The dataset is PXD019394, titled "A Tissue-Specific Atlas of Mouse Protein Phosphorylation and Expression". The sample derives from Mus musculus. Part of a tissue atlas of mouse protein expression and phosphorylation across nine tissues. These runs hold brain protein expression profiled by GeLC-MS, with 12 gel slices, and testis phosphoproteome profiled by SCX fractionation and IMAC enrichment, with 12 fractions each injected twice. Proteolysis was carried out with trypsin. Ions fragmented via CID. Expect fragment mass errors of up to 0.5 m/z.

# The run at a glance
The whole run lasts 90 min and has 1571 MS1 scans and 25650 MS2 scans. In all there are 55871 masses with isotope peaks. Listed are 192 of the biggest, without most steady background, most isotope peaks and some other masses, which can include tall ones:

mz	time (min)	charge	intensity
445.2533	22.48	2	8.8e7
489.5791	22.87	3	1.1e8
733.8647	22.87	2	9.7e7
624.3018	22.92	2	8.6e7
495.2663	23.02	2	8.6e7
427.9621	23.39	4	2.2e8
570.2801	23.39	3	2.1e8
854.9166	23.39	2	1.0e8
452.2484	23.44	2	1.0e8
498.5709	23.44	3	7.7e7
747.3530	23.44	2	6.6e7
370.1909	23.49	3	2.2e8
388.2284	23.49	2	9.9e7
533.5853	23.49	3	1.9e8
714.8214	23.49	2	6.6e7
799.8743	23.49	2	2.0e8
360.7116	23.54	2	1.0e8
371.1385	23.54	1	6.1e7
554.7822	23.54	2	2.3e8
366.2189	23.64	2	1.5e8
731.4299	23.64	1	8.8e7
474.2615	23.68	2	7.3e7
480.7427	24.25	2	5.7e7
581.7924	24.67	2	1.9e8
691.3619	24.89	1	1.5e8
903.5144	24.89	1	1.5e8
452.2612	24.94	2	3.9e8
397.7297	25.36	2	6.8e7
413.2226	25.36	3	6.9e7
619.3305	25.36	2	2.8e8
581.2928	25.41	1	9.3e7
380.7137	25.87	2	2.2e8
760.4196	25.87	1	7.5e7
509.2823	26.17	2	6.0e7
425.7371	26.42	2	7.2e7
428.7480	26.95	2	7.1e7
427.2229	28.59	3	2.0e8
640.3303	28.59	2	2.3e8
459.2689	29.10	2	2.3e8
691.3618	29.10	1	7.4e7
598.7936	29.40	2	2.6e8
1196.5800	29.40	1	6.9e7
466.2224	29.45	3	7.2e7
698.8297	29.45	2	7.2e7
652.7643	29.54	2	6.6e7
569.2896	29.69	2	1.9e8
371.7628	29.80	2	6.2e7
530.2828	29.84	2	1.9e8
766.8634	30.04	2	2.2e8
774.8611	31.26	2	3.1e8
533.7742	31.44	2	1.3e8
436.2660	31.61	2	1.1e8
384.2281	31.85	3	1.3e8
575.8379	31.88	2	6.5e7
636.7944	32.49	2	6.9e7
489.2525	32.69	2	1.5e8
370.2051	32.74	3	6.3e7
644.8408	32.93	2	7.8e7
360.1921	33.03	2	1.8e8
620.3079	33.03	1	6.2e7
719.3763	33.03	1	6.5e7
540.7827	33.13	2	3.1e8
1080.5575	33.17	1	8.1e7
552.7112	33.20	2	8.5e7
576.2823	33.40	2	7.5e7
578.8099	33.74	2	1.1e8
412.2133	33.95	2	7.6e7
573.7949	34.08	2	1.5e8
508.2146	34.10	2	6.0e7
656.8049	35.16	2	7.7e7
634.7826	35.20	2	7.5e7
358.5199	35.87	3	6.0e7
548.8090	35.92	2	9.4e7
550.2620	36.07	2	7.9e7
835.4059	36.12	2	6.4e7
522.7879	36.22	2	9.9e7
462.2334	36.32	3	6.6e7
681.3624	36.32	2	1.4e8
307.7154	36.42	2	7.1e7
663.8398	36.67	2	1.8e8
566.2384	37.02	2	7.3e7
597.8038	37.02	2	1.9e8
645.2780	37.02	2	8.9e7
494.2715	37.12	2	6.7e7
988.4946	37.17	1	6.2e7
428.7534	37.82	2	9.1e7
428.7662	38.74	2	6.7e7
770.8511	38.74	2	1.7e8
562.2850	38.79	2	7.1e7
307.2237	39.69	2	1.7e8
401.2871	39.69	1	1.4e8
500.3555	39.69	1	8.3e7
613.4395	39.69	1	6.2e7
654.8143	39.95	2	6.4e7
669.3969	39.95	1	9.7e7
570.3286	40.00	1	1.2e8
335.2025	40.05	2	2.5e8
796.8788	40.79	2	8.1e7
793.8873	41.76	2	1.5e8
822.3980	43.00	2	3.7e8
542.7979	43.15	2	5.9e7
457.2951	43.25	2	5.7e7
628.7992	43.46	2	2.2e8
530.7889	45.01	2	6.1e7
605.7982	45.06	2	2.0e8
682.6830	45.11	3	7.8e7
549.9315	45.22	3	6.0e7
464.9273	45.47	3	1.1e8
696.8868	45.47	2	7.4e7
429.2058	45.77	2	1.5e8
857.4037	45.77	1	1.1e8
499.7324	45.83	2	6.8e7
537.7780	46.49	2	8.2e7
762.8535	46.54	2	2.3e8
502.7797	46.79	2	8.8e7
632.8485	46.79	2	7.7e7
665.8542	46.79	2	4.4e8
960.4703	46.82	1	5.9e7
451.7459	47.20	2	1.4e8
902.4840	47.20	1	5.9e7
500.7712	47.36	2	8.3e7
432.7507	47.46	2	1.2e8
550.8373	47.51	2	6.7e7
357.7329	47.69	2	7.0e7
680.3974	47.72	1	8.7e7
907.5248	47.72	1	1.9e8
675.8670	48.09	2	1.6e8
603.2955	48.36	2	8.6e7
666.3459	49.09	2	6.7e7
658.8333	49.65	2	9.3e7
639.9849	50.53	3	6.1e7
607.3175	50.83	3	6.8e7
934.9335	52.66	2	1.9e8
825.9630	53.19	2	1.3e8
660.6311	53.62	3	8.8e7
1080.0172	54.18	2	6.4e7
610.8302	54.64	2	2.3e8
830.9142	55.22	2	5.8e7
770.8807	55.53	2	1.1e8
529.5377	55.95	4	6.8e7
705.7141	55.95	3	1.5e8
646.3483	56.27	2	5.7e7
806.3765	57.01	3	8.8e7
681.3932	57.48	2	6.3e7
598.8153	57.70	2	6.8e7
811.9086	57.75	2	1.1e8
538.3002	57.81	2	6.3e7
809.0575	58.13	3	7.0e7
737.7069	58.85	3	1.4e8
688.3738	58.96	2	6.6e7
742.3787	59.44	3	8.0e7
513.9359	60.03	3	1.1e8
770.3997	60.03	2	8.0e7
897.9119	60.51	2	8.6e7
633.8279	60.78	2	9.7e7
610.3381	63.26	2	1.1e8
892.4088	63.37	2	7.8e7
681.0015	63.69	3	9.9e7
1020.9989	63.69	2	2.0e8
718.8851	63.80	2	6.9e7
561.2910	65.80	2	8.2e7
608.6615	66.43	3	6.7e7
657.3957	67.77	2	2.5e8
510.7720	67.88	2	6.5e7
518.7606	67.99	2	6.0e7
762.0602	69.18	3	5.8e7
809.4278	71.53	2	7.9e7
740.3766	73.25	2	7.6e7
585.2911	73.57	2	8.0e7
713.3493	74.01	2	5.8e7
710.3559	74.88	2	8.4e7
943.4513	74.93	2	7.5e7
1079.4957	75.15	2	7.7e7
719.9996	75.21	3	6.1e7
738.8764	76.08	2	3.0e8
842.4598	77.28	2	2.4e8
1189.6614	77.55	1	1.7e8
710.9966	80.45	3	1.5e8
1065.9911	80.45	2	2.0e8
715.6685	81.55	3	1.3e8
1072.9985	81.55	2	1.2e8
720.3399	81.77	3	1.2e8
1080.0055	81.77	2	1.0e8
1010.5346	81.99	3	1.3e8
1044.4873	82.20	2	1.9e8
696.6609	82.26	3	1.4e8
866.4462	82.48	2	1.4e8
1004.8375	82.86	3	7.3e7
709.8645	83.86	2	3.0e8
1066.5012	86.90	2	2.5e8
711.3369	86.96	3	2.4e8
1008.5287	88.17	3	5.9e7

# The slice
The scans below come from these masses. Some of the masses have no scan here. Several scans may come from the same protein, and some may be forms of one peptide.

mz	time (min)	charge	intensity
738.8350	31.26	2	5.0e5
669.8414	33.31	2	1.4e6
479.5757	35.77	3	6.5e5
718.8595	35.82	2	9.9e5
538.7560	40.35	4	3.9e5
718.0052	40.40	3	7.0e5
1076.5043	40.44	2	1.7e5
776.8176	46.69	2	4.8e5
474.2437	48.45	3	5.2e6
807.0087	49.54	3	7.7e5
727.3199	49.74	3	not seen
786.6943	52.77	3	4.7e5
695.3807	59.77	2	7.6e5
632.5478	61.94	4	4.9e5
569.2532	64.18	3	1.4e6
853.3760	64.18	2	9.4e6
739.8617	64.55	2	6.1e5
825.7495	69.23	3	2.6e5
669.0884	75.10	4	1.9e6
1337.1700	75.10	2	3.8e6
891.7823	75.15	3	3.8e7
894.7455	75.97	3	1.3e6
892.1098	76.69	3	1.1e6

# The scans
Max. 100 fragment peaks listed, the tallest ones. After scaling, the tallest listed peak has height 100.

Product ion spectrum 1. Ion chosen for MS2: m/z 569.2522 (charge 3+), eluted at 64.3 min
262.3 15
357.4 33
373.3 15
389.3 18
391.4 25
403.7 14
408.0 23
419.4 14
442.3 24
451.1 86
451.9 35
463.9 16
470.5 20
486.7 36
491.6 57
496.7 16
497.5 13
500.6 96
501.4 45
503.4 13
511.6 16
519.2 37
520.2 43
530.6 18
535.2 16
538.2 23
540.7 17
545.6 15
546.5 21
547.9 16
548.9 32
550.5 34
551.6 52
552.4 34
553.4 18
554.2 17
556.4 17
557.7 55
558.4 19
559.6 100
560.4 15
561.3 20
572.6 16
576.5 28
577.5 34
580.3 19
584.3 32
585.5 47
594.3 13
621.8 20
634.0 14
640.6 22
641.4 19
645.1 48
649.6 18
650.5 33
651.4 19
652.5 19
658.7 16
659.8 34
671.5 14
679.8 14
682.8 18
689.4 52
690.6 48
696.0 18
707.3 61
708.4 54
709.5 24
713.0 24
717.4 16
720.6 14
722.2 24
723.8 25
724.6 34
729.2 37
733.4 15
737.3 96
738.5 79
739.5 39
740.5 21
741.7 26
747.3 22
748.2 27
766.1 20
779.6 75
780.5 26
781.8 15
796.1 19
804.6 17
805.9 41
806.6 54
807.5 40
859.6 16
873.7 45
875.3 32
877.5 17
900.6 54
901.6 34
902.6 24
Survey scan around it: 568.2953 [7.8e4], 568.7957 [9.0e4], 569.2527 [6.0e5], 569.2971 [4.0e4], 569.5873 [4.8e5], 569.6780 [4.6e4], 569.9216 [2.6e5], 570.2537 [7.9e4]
Peptide: EMEFGIVYSC(cam)VEDK - 99%
Assigned peaks:
- y2+, 262.3
- y6+, 737.3
- y7+, 900.6
- y7++, 451.1
- y8++, 500.6
- y10++, 585.5
- b5+, 594.3
- b6+, 707.3
- b7++, 403.7
- y7+ iso1, 901.6

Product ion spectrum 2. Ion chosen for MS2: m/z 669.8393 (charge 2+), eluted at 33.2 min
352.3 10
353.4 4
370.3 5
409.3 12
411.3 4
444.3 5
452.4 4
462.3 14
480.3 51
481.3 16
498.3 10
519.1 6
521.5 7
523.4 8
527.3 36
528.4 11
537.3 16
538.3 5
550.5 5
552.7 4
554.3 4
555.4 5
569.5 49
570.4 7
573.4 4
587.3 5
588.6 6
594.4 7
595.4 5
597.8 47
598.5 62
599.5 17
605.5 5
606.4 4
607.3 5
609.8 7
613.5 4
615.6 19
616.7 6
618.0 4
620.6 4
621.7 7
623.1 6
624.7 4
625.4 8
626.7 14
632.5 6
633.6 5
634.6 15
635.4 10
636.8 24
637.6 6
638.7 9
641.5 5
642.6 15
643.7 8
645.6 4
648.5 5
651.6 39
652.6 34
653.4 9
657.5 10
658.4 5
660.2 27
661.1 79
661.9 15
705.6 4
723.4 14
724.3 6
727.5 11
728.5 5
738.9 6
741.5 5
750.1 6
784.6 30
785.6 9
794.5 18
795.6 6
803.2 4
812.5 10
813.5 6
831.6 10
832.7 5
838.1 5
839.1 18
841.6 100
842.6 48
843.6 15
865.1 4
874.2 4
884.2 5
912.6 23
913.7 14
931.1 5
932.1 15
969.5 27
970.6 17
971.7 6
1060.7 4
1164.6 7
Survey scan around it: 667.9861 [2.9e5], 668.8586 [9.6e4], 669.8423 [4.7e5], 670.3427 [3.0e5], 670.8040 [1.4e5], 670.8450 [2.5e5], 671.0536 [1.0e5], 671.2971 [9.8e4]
Peptide: GSGPAGAGGEAPAALR - 99%
Assigned peaks:
- y5+, 527.3
- y6+, 598.5
- y7+, 727.5
- y8+, 784.6
- y9+, 841.6
- y10+, 912.6
- y11+, 969.5
- y13++, 569.5
- y14++, 597.8
- b5+, 370.3
- b7+, 498.3
- b8+, 555.4
- b10+, 741.5
- b11+, 812.5
- b15+, 1164.6
- b5-H2O+, 352.3
- b6-H2O+, 409.3
- b7-H2O+, 480.3
- b8-H2O+, 537.3
- b9-H2O+, 594.4
- b10-H2O+, 723.4
- precursor-H2O++, 661.1
- b7-H2O+ iso1, 481.3
- y5+ iso1, 528.4
- b8-H2O+ iso1, 538.3
- y6+ iso1, 599.5
- b10-H2O+ iso1, 724.3
- y7+ iso1, 728.5
- y8+ iso1, 785.6
- b11+ iso1, 813.5
- y9+ iso1, 842.6
- y10+ iso1, 913.7
- y11+ iso1, 970.6

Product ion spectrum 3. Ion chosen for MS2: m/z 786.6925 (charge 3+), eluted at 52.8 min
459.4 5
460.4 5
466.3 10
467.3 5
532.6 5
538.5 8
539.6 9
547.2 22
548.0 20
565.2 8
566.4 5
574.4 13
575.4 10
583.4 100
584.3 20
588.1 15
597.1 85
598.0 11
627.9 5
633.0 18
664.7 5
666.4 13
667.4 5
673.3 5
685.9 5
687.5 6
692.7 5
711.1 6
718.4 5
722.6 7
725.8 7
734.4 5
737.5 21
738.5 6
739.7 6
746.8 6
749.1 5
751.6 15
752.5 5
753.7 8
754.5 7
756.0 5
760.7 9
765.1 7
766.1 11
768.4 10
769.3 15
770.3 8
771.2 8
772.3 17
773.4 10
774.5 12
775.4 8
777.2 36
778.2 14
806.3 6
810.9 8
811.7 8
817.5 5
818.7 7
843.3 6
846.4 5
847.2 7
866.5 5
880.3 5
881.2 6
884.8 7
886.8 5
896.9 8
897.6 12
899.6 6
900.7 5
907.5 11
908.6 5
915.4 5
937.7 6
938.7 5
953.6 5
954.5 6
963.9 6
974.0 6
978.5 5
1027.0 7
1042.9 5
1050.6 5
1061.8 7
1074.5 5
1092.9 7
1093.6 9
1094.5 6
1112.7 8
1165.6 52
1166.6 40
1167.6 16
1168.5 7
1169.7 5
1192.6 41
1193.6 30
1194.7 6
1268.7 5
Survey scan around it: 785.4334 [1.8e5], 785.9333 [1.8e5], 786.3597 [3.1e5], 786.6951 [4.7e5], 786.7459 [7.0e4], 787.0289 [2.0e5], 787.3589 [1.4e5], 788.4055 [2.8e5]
Peptide: TPSN(deam)EHAAVWVPDSEATVC(cam)MR - 70%; TPSNEHAAVWVPDSEATVC(cam)MR via the M+1 peak - 15%
A deamidated peptide is hard to tell from a heavier isotope of the unmodified one.
Assigned peaks, assuming the first:
- y3+, 466.3
- y5+, 666.4
- y6+, 737.5
- y7+, 866.5
- y8+, 953.6
- y10+, 1165.6
- y10++, 583.4
- y11++, 633.0
- b11++, 597.1
- b15++, 811.7
- b17++, 897.6
- y10-H2O++, 574.4
- y10+ iso1, 1166.6

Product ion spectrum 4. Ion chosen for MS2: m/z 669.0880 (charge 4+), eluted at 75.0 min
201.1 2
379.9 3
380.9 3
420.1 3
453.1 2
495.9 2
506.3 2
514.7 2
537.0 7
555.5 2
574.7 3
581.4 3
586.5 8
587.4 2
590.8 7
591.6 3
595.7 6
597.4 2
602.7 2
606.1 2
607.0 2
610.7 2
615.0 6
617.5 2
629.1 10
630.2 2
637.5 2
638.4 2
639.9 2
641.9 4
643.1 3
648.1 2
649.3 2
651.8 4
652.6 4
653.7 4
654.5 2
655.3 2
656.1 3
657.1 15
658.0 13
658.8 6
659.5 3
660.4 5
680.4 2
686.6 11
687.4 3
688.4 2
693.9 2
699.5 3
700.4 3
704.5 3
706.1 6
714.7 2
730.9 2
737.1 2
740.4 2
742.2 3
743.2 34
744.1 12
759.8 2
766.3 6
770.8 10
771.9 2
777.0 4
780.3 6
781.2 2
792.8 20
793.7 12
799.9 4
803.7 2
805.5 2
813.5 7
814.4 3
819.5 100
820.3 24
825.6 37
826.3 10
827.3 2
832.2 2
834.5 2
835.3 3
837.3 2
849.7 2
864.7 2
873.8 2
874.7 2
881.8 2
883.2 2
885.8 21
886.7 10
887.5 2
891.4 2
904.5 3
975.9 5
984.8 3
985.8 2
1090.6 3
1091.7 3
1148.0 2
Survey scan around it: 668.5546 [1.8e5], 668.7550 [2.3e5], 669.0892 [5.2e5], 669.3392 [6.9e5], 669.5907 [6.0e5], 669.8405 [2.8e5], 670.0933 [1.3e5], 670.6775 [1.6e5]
Peptide: TVFTEQPTWVIDPIDGTTNFVHR - 99%
Assigned peaks:
- y11++, 629.1
- y12++, 686.6
- y13++, 743.2
- y14++, 792.8
- y15++, 885.8
- y17+++, 657.1
- b8+, 904.5
- b9+, 1090.6

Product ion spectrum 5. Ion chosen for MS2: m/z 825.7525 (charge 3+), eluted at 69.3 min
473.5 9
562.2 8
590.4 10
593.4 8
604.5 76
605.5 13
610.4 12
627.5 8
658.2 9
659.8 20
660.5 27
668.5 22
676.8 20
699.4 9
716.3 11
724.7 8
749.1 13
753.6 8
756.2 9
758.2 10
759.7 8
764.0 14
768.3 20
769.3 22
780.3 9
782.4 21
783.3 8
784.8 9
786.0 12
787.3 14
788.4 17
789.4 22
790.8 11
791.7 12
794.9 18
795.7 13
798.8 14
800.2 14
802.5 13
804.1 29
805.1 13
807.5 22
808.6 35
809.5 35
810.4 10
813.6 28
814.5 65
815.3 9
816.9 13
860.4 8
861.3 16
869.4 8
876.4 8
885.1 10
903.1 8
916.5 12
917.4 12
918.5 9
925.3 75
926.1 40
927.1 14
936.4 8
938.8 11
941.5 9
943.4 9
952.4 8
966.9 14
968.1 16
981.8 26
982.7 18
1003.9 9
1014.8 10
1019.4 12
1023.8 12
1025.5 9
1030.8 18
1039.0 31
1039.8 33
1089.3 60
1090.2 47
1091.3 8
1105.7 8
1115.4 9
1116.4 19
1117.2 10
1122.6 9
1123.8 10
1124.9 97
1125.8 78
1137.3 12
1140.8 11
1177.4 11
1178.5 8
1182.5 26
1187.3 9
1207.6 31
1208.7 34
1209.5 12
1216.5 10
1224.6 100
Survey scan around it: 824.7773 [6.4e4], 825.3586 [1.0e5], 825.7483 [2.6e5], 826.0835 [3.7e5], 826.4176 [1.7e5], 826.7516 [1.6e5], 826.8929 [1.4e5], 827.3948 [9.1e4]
Peptide: LNATNIELATVQPGQN(deam)FHMFTK - 65%; LNATNIELATVQPGQ(deam)NFHMFTK - 30%
These differ only in where the modification sits.
Assigned peaks, assuming the first:
- y10+, 1207.6
- y10++, 604.5
- y11++, 668.5
- y14++, 804.1
- y15++, 860.4
- y17++, 981.8
- y18++, 1039.0
- y19++, 1089.3
- y20++, 1124.9
- b8+, 869.4
- y7+ or y16++, 925.3

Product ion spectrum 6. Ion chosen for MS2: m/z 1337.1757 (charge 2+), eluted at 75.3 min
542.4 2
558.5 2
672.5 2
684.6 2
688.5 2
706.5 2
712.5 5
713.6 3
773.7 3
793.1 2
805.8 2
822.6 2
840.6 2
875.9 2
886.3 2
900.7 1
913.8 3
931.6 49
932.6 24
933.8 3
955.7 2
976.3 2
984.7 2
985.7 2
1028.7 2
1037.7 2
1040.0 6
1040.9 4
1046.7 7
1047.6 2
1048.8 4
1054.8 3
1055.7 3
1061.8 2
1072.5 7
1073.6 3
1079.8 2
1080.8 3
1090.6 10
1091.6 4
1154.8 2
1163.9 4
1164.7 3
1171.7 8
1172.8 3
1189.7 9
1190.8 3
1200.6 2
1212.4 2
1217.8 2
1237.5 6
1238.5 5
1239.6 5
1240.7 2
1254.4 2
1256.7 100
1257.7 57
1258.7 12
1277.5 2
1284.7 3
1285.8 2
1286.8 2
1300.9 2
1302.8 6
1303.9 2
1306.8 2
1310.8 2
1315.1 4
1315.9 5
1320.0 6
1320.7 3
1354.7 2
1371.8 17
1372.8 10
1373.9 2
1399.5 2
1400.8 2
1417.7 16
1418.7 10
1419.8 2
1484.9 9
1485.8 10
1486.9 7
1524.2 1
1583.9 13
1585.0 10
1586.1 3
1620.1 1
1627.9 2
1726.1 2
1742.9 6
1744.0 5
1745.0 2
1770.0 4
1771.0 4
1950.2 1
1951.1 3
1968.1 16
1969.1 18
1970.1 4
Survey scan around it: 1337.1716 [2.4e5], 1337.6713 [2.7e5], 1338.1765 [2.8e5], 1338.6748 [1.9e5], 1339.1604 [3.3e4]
Peptide: TVFTEQPTWVIDPIDGTTNFVHR - 99%
Assigned peaks:
- y5+, 672.5
- y8+, 931.6
- y9+, 1046.7
- y11+, 1256.7
- y12+, 1371.8
- y13+, 1484.9
- y14+, 1583.9
- y15+, 1770.0
- y17+, 1968.1
- y17++, 984.7
- y18++, 1048.8
- b9+, 1090.6
- b10+, 1189.7
- b11+, 1302.8
- b12+, 1417.7
- b15+, 1742.9
- y17-NH3+, 1951.1
- b6-H2O+, 688.5
- b9-H2O+, 1072.5
- b10-H2O+, 1171.7
- b11-H2O+, 1284.7
- y8+ iso1, 932.6
- y9+ iso1, 1047.6
- b9+ iso1, 1091.6
- b10+ iso1, 1190.8
- y11+ iso1, 1257.7
- b11+ iso1, 1303.9
- y12+ iso1, 1372.8
- b12+ iso1, 1418.7
- y14+ iso1, 1585.0
- b15+ iso1, 1744.0
- y15+ iso1, 1771.0
- y17+ iso1, 1969.1

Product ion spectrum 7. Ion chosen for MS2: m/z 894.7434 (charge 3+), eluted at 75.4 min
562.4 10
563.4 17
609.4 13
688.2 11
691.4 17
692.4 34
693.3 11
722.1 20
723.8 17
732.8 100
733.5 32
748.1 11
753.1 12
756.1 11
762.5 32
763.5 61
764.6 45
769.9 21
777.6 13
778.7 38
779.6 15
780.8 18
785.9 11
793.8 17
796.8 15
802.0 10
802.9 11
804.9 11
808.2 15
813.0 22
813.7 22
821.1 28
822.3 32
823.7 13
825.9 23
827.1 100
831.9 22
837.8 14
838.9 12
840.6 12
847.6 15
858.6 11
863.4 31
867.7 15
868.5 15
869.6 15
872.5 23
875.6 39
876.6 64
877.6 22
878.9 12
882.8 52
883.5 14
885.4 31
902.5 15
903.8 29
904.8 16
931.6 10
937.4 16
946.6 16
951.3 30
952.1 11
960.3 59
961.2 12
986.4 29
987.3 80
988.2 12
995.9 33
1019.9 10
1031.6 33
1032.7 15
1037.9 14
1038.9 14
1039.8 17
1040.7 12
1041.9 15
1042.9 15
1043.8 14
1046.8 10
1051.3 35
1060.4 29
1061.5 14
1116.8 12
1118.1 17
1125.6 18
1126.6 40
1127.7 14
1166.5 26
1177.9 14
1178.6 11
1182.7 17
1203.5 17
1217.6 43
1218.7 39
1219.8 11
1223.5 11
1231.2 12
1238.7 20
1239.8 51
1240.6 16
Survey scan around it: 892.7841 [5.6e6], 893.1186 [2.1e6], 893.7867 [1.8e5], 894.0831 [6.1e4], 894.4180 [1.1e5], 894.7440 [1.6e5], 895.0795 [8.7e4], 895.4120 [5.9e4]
Peptide: YYFYHGLSWPQLSYIAEDEDGK via the M+1 peak - 40%; YYFYHGLSWPQ(deam)LSYIAEDENGK via the M+1 peak - 25%; YYFYHGLSWPQ(deam)LSYIAEDEN(deam)GK - 10%; YYFYHGLSWPQLSYIAEDEN(deam)GK via the M+1 peak - 5%
Assigned peaks, assuming the first:
- y5+, 563.4
- y6+, 692.4
- y7+, 763.5
- y8+, 876.6
- y10+, 1126.6
- b8+, 1031.6
- b9+, 1217.6
- b11++, 722.1
- b12++, 778.7
- b13++, 822.3
- b14++, 903.8
- b15++, 960.3
- b16++, 995.9
- b17++, 1060.4
- b9++ or a4+, 609.4
- y11+ or b20++, 1239.8
- y6+ iso1, 693.3
- y8+ iso1, 877.6
- b8+ iso1, 1032.7
- y10+ iso1, 1127.7
- b9+ iso1, 1218.7

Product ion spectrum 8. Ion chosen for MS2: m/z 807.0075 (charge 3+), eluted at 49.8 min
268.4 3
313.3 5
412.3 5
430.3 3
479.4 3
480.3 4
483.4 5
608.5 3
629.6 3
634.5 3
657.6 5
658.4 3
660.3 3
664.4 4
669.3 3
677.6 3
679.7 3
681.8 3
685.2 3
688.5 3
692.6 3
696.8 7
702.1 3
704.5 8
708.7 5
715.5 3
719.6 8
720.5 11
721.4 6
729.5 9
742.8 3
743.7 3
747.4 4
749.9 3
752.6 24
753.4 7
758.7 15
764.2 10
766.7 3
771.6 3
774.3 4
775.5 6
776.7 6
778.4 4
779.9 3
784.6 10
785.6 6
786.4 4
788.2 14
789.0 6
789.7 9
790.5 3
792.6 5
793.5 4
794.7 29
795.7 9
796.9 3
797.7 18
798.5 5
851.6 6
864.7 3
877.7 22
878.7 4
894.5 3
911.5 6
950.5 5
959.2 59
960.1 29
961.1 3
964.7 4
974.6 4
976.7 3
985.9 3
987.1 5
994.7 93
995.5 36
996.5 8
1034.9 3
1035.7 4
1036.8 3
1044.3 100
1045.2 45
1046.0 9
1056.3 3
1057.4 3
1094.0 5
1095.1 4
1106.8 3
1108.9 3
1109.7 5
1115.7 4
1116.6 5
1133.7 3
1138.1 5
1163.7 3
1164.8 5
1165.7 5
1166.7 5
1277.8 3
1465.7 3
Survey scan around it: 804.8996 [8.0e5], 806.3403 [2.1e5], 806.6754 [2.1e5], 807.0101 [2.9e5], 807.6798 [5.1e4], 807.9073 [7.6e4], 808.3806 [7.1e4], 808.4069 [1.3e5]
Peptide: none found

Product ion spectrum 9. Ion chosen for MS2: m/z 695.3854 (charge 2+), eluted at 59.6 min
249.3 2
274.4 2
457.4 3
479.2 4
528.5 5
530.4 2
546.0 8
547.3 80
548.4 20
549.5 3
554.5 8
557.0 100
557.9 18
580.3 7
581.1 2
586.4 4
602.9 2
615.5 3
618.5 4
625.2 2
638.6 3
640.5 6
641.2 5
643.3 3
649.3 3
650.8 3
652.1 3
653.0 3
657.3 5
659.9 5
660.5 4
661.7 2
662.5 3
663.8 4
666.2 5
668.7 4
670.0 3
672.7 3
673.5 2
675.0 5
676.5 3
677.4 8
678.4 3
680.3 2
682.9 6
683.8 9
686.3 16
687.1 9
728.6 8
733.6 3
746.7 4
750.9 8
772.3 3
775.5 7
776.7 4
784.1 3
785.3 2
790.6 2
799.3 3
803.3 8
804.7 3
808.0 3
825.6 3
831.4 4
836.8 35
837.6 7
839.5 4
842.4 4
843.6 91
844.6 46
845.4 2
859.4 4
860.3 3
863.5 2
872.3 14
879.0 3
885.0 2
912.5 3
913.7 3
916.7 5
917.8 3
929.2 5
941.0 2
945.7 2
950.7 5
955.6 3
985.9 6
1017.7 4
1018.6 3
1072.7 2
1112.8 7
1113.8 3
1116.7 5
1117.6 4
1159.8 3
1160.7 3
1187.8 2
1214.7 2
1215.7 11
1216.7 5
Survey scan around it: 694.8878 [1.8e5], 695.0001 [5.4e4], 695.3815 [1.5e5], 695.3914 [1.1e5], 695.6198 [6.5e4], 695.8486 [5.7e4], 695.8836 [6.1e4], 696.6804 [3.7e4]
Peptide: LYPVLQQC(cam)LVR via the M+1 peak - 85%
Assigned peaks:
- y4+, 547.3
- y6+, 803.3
- y9++, 557.0
- b5+, 586.4
- b7+, 842.4
- b10+, 1214.7
- y4+ iso1, 548.4

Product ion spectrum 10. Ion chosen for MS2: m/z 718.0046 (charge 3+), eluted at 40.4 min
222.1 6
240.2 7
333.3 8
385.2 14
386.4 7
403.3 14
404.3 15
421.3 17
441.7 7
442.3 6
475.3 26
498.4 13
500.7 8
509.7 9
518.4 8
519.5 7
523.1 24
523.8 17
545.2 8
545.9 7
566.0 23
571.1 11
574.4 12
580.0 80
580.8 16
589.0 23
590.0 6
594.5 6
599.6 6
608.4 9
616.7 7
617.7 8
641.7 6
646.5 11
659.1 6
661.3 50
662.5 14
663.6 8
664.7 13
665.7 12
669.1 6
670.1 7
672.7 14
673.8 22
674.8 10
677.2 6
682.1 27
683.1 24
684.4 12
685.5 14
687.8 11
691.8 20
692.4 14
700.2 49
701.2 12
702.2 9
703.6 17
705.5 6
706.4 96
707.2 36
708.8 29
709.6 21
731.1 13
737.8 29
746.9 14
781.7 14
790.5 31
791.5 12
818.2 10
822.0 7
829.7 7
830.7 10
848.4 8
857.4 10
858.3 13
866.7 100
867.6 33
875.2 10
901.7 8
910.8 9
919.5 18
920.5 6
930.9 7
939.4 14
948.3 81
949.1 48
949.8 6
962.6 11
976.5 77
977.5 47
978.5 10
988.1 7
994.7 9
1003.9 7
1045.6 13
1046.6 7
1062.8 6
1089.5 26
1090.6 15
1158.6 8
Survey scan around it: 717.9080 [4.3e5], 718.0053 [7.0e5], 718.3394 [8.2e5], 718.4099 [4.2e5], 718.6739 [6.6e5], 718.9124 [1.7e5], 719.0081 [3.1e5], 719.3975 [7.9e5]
Peptide: EKYPC(pam)HSFIGEESVAAGEK - 90%
Assigned peaks:
- y3+, 333.3
- y4+, 404.3
- y5+, 475.3
- y6+, 574.4
- y7+, 661.3
- y8+, 790.5
- y9+, 919.5
- y10+, 976.5
- y11+, 1089.5
- y14++, 731.1
- y15++, 818.2
- y16++, 866.7
- y17++, 948.3
- b3+, 421.3
- b4+, 518.4
- b5+, 692.4
- b9++, 589.0
- b11++, 682.1
- b15++, 875.2
- b16++, 910.8
- b2-H2O+, 240.2
- b3-H2O+, 403.3
- b9-H2O+, 1158.6
- b9-H2O++, 580.0
- y8+ iso1, 791.5
- y9+ iso1, 920.5
- y10+ iso1, 977.5
- y11+ iso1, 1090.6

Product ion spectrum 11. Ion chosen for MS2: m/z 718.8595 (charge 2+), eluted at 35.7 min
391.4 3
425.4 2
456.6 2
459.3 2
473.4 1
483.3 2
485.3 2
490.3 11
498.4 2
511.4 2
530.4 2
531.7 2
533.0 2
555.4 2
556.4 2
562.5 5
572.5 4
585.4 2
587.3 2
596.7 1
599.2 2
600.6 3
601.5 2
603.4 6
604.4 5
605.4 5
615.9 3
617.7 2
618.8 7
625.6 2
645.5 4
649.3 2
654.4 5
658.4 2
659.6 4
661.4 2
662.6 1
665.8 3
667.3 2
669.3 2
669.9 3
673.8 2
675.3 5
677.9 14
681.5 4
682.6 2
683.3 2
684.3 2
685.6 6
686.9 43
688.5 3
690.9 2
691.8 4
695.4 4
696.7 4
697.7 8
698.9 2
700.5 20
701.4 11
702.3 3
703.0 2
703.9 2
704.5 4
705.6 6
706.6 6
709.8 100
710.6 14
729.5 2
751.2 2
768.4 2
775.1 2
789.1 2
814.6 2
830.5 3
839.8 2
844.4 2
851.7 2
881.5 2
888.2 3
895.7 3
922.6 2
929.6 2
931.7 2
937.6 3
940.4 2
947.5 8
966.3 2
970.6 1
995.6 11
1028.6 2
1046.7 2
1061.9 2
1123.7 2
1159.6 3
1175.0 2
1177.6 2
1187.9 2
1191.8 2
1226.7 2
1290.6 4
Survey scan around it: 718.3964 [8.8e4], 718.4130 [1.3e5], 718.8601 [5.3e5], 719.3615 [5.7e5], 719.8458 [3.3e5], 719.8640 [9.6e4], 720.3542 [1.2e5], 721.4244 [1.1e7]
Peptide: EALKNEM(ox)DVMIK - 99%
Assigned peaks:
- y3+, 391.4
- y4+, 490.3
- y5+, 605.4
- y7+, 881.5
- y8+, 995.6
- y10++, 618.8
- y11++, 654.4
- b8+, 947.5
- b10-H2O+, 1159.6
- precursor-H2O++, 709.8

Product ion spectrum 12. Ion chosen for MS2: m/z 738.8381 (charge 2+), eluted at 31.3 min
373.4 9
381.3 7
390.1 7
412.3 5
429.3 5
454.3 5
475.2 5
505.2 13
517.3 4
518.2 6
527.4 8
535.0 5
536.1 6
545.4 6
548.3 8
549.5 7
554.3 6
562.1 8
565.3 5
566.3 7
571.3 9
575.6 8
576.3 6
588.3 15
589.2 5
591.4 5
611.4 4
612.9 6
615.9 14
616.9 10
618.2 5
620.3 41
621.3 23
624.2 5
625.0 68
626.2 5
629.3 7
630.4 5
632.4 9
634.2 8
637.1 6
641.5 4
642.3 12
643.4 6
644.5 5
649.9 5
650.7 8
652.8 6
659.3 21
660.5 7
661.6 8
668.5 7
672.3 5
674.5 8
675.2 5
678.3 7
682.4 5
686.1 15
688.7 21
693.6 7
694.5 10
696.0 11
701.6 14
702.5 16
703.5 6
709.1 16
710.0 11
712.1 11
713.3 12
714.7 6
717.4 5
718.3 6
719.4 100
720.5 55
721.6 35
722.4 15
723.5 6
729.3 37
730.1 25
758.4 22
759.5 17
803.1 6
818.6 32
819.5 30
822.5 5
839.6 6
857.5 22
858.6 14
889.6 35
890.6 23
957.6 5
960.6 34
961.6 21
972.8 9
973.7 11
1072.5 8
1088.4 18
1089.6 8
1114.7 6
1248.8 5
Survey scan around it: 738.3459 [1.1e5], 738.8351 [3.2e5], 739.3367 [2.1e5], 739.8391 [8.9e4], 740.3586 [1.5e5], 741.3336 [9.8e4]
Peptide: LDC(cam)QAAVVDDNEK - 99%
Assigned peaks:
- y4+, 505.2
- y5+, 620.3
- y6+, 719.4
- y7+, 818.6
- y8+, 889.6
- y9+, 960.6
- y11++, 625.0
- y12++, 682.4
- b4+, 517.3
- b5+, 588.3
- b6+, 659.3
- b7+, 758.4
- b8+, 857.5
- b5-NH3+, 571.3
- b6-NH3+, 642.3
- b8-H2O+, 839.6
- b5+ iso1, 589.2
- b6-NH3+ iso1, 643.4
- b6+ iso1, 660.5
- y6+ iso1, 720.5
- b8+ iso1, 858.6
- y8+ iso1, 890.6
- y9+ iso1, 961.6

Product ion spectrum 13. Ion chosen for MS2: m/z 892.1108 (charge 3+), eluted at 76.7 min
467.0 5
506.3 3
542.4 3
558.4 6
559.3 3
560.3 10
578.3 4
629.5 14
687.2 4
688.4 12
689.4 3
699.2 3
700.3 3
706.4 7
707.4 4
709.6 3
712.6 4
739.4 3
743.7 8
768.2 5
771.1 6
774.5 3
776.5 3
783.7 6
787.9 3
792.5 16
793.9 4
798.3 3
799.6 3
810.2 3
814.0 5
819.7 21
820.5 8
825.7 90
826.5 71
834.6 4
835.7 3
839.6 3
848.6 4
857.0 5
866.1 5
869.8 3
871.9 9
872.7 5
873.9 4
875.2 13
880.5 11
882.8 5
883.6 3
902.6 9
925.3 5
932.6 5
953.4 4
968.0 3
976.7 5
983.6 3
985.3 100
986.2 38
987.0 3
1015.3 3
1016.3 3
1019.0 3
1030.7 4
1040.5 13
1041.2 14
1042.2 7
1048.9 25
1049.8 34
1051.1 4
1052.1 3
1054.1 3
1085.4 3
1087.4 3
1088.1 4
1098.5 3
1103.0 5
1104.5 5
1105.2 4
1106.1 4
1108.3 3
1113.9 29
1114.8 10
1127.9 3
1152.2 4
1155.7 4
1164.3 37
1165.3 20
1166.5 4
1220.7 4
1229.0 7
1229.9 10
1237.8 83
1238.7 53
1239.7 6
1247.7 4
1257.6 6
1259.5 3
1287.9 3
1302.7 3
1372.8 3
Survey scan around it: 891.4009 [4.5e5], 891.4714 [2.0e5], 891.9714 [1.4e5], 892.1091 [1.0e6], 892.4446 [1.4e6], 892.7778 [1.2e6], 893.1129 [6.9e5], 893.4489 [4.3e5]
Peptide: TVFTEQPTWVIDPIDGTTN(deam)FVHR - 90%
Assigned peaks:
- y4+, 558.4
- y6+, 774.5
- y7+, 875.2
- y8+, 932.6
- y11+, 1257.6
- y11++, 629.5
- y12+, 1372.8
- y17++, 985.3
- y18++, 1048.9
- y19++, 1113.9
- y20++, 1164.3
- y21++, 1237.8
- y21+++, 825.7
- b5+, 578.3
- b6+, 706.4
- b11+, 1302.7
- b15++, 871.9
- b5-H2O+, 560.3
- b6-H2O+, 688.4
- y18-NH3++ or y18-H2O++, 1040.5
- y4+ iso1, 559.3
- b6+ iso1, 707.4

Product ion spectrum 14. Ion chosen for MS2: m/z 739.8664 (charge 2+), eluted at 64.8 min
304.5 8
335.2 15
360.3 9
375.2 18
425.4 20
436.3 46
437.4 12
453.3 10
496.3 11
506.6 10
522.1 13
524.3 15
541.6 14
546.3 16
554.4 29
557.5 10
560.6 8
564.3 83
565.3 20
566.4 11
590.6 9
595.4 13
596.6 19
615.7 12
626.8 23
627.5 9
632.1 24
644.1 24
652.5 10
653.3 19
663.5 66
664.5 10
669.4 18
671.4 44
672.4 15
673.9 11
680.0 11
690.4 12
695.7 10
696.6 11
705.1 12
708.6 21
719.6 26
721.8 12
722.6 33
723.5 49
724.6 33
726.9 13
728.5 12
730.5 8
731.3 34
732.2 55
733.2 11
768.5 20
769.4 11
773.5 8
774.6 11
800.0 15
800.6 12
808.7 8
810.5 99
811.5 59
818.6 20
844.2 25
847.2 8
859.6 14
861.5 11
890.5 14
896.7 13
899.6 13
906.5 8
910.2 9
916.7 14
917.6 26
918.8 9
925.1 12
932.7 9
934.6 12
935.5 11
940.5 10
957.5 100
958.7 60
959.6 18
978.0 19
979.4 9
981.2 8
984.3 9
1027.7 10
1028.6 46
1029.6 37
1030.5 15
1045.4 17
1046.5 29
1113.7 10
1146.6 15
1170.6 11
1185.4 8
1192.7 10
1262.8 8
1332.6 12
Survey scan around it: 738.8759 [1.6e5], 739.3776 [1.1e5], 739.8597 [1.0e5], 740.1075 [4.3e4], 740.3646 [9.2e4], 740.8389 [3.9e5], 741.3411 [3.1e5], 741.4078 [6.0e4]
Peptide: unidentified

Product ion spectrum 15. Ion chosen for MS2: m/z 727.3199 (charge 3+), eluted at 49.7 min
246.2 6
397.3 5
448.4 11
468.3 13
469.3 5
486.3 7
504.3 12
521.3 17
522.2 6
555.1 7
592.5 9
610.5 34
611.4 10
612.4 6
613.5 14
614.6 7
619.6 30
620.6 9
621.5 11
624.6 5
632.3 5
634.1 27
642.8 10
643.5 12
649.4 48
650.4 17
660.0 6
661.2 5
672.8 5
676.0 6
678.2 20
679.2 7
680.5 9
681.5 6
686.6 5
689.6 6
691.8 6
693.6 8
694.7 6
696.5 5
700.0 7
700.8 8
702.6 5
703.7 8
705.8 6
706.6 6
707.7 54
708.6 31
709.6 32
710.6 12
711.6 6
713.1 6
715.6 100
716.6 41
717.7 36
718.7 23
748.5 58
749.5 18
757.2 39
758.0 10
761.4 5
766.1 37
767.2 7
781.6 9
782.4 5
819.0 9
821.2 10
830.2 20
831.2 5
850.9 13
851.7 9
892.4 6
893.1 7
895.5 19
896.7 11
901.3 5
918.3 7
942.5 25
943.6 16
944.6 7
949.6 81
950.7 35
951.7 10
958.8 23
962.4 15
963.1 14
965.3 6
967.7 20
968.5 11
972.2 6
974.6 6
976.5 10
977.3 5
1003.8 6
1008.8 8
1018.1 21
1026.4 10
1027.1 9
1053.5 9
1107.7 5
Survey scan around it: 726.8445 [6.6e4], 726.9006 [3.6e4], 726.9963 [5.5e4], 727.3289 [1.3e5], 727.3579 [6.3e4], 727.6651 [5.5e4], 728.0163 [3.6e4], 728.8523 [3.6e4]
Peptide: GPQ(deam)LFHM(ox)DPSGTFVQC(cam)DAR - 65%; GPQLFHM(ox)DPSGTFVQC(cam)DAR via the M+1 peak - 15%
A deamidated peptide is hard to tell from a heavier isotope of the unmodified one.
Assigned peaks, assuming the first:
- y2+, 246.2
- y4+, 521.3
- y5+, 649.4
- y6+, 748.5
- y7+, 895.5
- y7++, 448.4
- y11++, 619.6
- y14++, 819.0
- b4+, 397.3
- b12++, 643.5
- b18++, 1003.8
- y4-NH3+, 504.3
- y4+ iso1, 522.2
- y5+ iso1, 650.4
- y6+ iso1, 749.5
- y7+ iso1, 896.7

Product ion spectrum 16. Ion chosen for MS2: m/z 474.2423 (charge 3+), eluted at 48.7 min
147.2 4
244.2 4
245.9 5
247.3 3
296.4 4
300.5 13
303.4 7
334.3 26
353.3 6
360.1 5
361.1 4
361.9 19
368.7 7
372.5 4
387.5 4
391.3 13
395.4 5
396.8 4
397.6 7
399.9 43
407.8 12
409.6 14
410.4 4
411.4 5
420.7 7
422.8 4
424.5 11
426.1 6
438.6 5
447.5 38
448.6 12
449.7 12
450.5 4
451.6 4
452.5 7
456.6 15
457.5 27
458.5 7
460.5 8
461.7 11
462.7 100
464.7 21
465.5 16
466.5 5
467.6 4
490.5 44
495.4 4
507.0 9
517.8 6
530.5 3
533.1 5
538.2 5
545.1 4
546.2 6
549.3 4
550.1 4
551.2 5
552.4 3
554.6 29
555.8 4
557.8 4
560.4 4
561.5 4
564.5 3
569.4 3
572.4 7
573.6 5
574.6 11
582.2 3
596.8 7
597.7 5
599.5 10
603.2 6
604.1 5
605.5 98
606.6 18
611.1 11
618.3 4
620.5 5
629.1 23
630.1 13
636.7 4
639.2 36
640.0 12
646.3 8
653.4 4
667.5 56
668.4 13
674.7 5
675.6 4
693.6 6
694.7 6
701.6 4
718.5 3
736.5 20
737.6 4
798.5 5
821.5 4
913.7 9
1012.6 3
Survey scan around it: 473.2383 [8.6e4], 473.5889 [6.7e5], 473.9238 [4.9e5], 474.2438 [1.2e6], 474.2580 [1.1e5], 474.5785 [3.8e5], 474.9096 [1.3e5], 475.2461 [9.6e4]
Compared with scan 11, the neutral mass is about 16.00 Da lighter. The peaks in common include that scan's y3+, y4+ and y5+. Shifted by that mass, divided by the ion's charge: that scan's y10++ to 611.1.
Peptide: EALKNEMDVMIK - 98%
Assigned peaks:
- y1+, 147.2
- y3+, 391.3
- y4+, 490.5
- y5+, 605.5
- y6+, 736.5
- y9++, 554.6
- y10++, 611.1
- y10+++, 407.8
- b6-H2O+, 667.5
- b6-H2O++, 334.3
- b7-H2O++, 399.9
- b8-H2O++, 457.5
- b9-H2O++, 507.0
- b11-H2O++, 629.1
- y7-H2O++ or b4-H2O+, 424.5
- y5+ iso1, 606.6
- b6-H2O+ iso1, 668.4
- y6+ iso1, 737.6

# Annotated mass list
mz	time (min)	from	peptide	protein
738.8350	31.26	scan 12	LDC(cam)QAAVVDDNEK	Nrip3
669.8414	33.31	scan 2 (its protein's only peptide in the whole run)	GSGPAGAGGEAPAALR	Exosc6 (rests on one peptide)
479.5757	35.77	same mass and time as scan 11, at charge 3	EALKNEM(ox)DVMIK	Impa1
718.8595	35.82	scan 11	EALKNEM(ox)DVMIK	Impa1
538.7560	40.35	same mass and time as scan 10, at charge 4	EKYPC(pam)HSFIGEESVAAGEK	Impa1
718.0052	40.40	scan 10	EKYPC(pam)HSFIGEESVAAGEK	Impa1
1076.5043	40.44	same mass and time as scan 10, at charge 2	EKYPC(pam)HSFIGEESVAAGEK	Impa1
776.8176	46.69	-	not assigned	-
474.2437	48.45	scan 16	EALKNEMDVMIK	Impa1
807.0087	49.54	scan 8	not assigned	-
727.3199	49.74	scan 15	GPQ(deam)LFHM(ox)DPSGTFVQC(cam)DAR (uncertain)	Psma5, if the peptide is right
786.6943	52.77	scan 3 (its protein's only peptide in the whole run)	TPSN(deam)EHAAVWVPDSEATVC(cam)MR (uncertain)	Plekhf2 (rests on one peptide)
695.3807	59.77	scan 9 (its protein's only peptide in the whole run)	LYPVLQQC(cam)LVR via the M+1 peak	Exosc6 (rests on one peptide)
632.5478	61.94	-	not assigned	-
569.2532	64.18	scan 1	EMEFGIVYSC(cam)VEDK	Impa1
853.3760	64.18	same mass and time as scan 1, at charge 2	EMEFGIVYSC(cam)VEDK	Impa1
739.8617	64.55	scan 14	not assigned	-
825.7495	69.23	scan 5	LNATNIELATVQPGQN(deam)FHMFTK (site uncertain)	Psma5
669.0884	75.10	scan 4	TVFTEQPTWVIDPIDGTTNFVHR	a variant or close relative of Impa1
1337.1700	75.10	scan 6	TVFTEQPTWVIDPIDGTTNFVHR	a variant or close relative of Impa1
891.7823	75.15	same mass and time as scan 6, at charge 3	TVFTEQPTWVIDPIDGTTNFVHR	a variant or close relative of Impa1
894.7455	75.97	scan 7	YYFYHGLSWPQLSYIAEDEDGK via the M+1 peak (only a guess)	Naa12, if the peptide is right
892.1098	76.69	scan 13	TVFTEQPTWVIDPIDGTTN(deam)FVHR	a variant or close relative of Impa1

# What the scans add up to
- Scans 1, 4, 6, 10, 11, 13 and 16: 4 peptides of Inositol monophosphatase 1 (Impa1, O55023) or of its close relatives.
- Scans 2 and 9: 2 peptides of Exosome complex component MTR3 (Exosc6, Q8BTW3). These scans cover residues 78-93 and 252-262 of its 273 residues.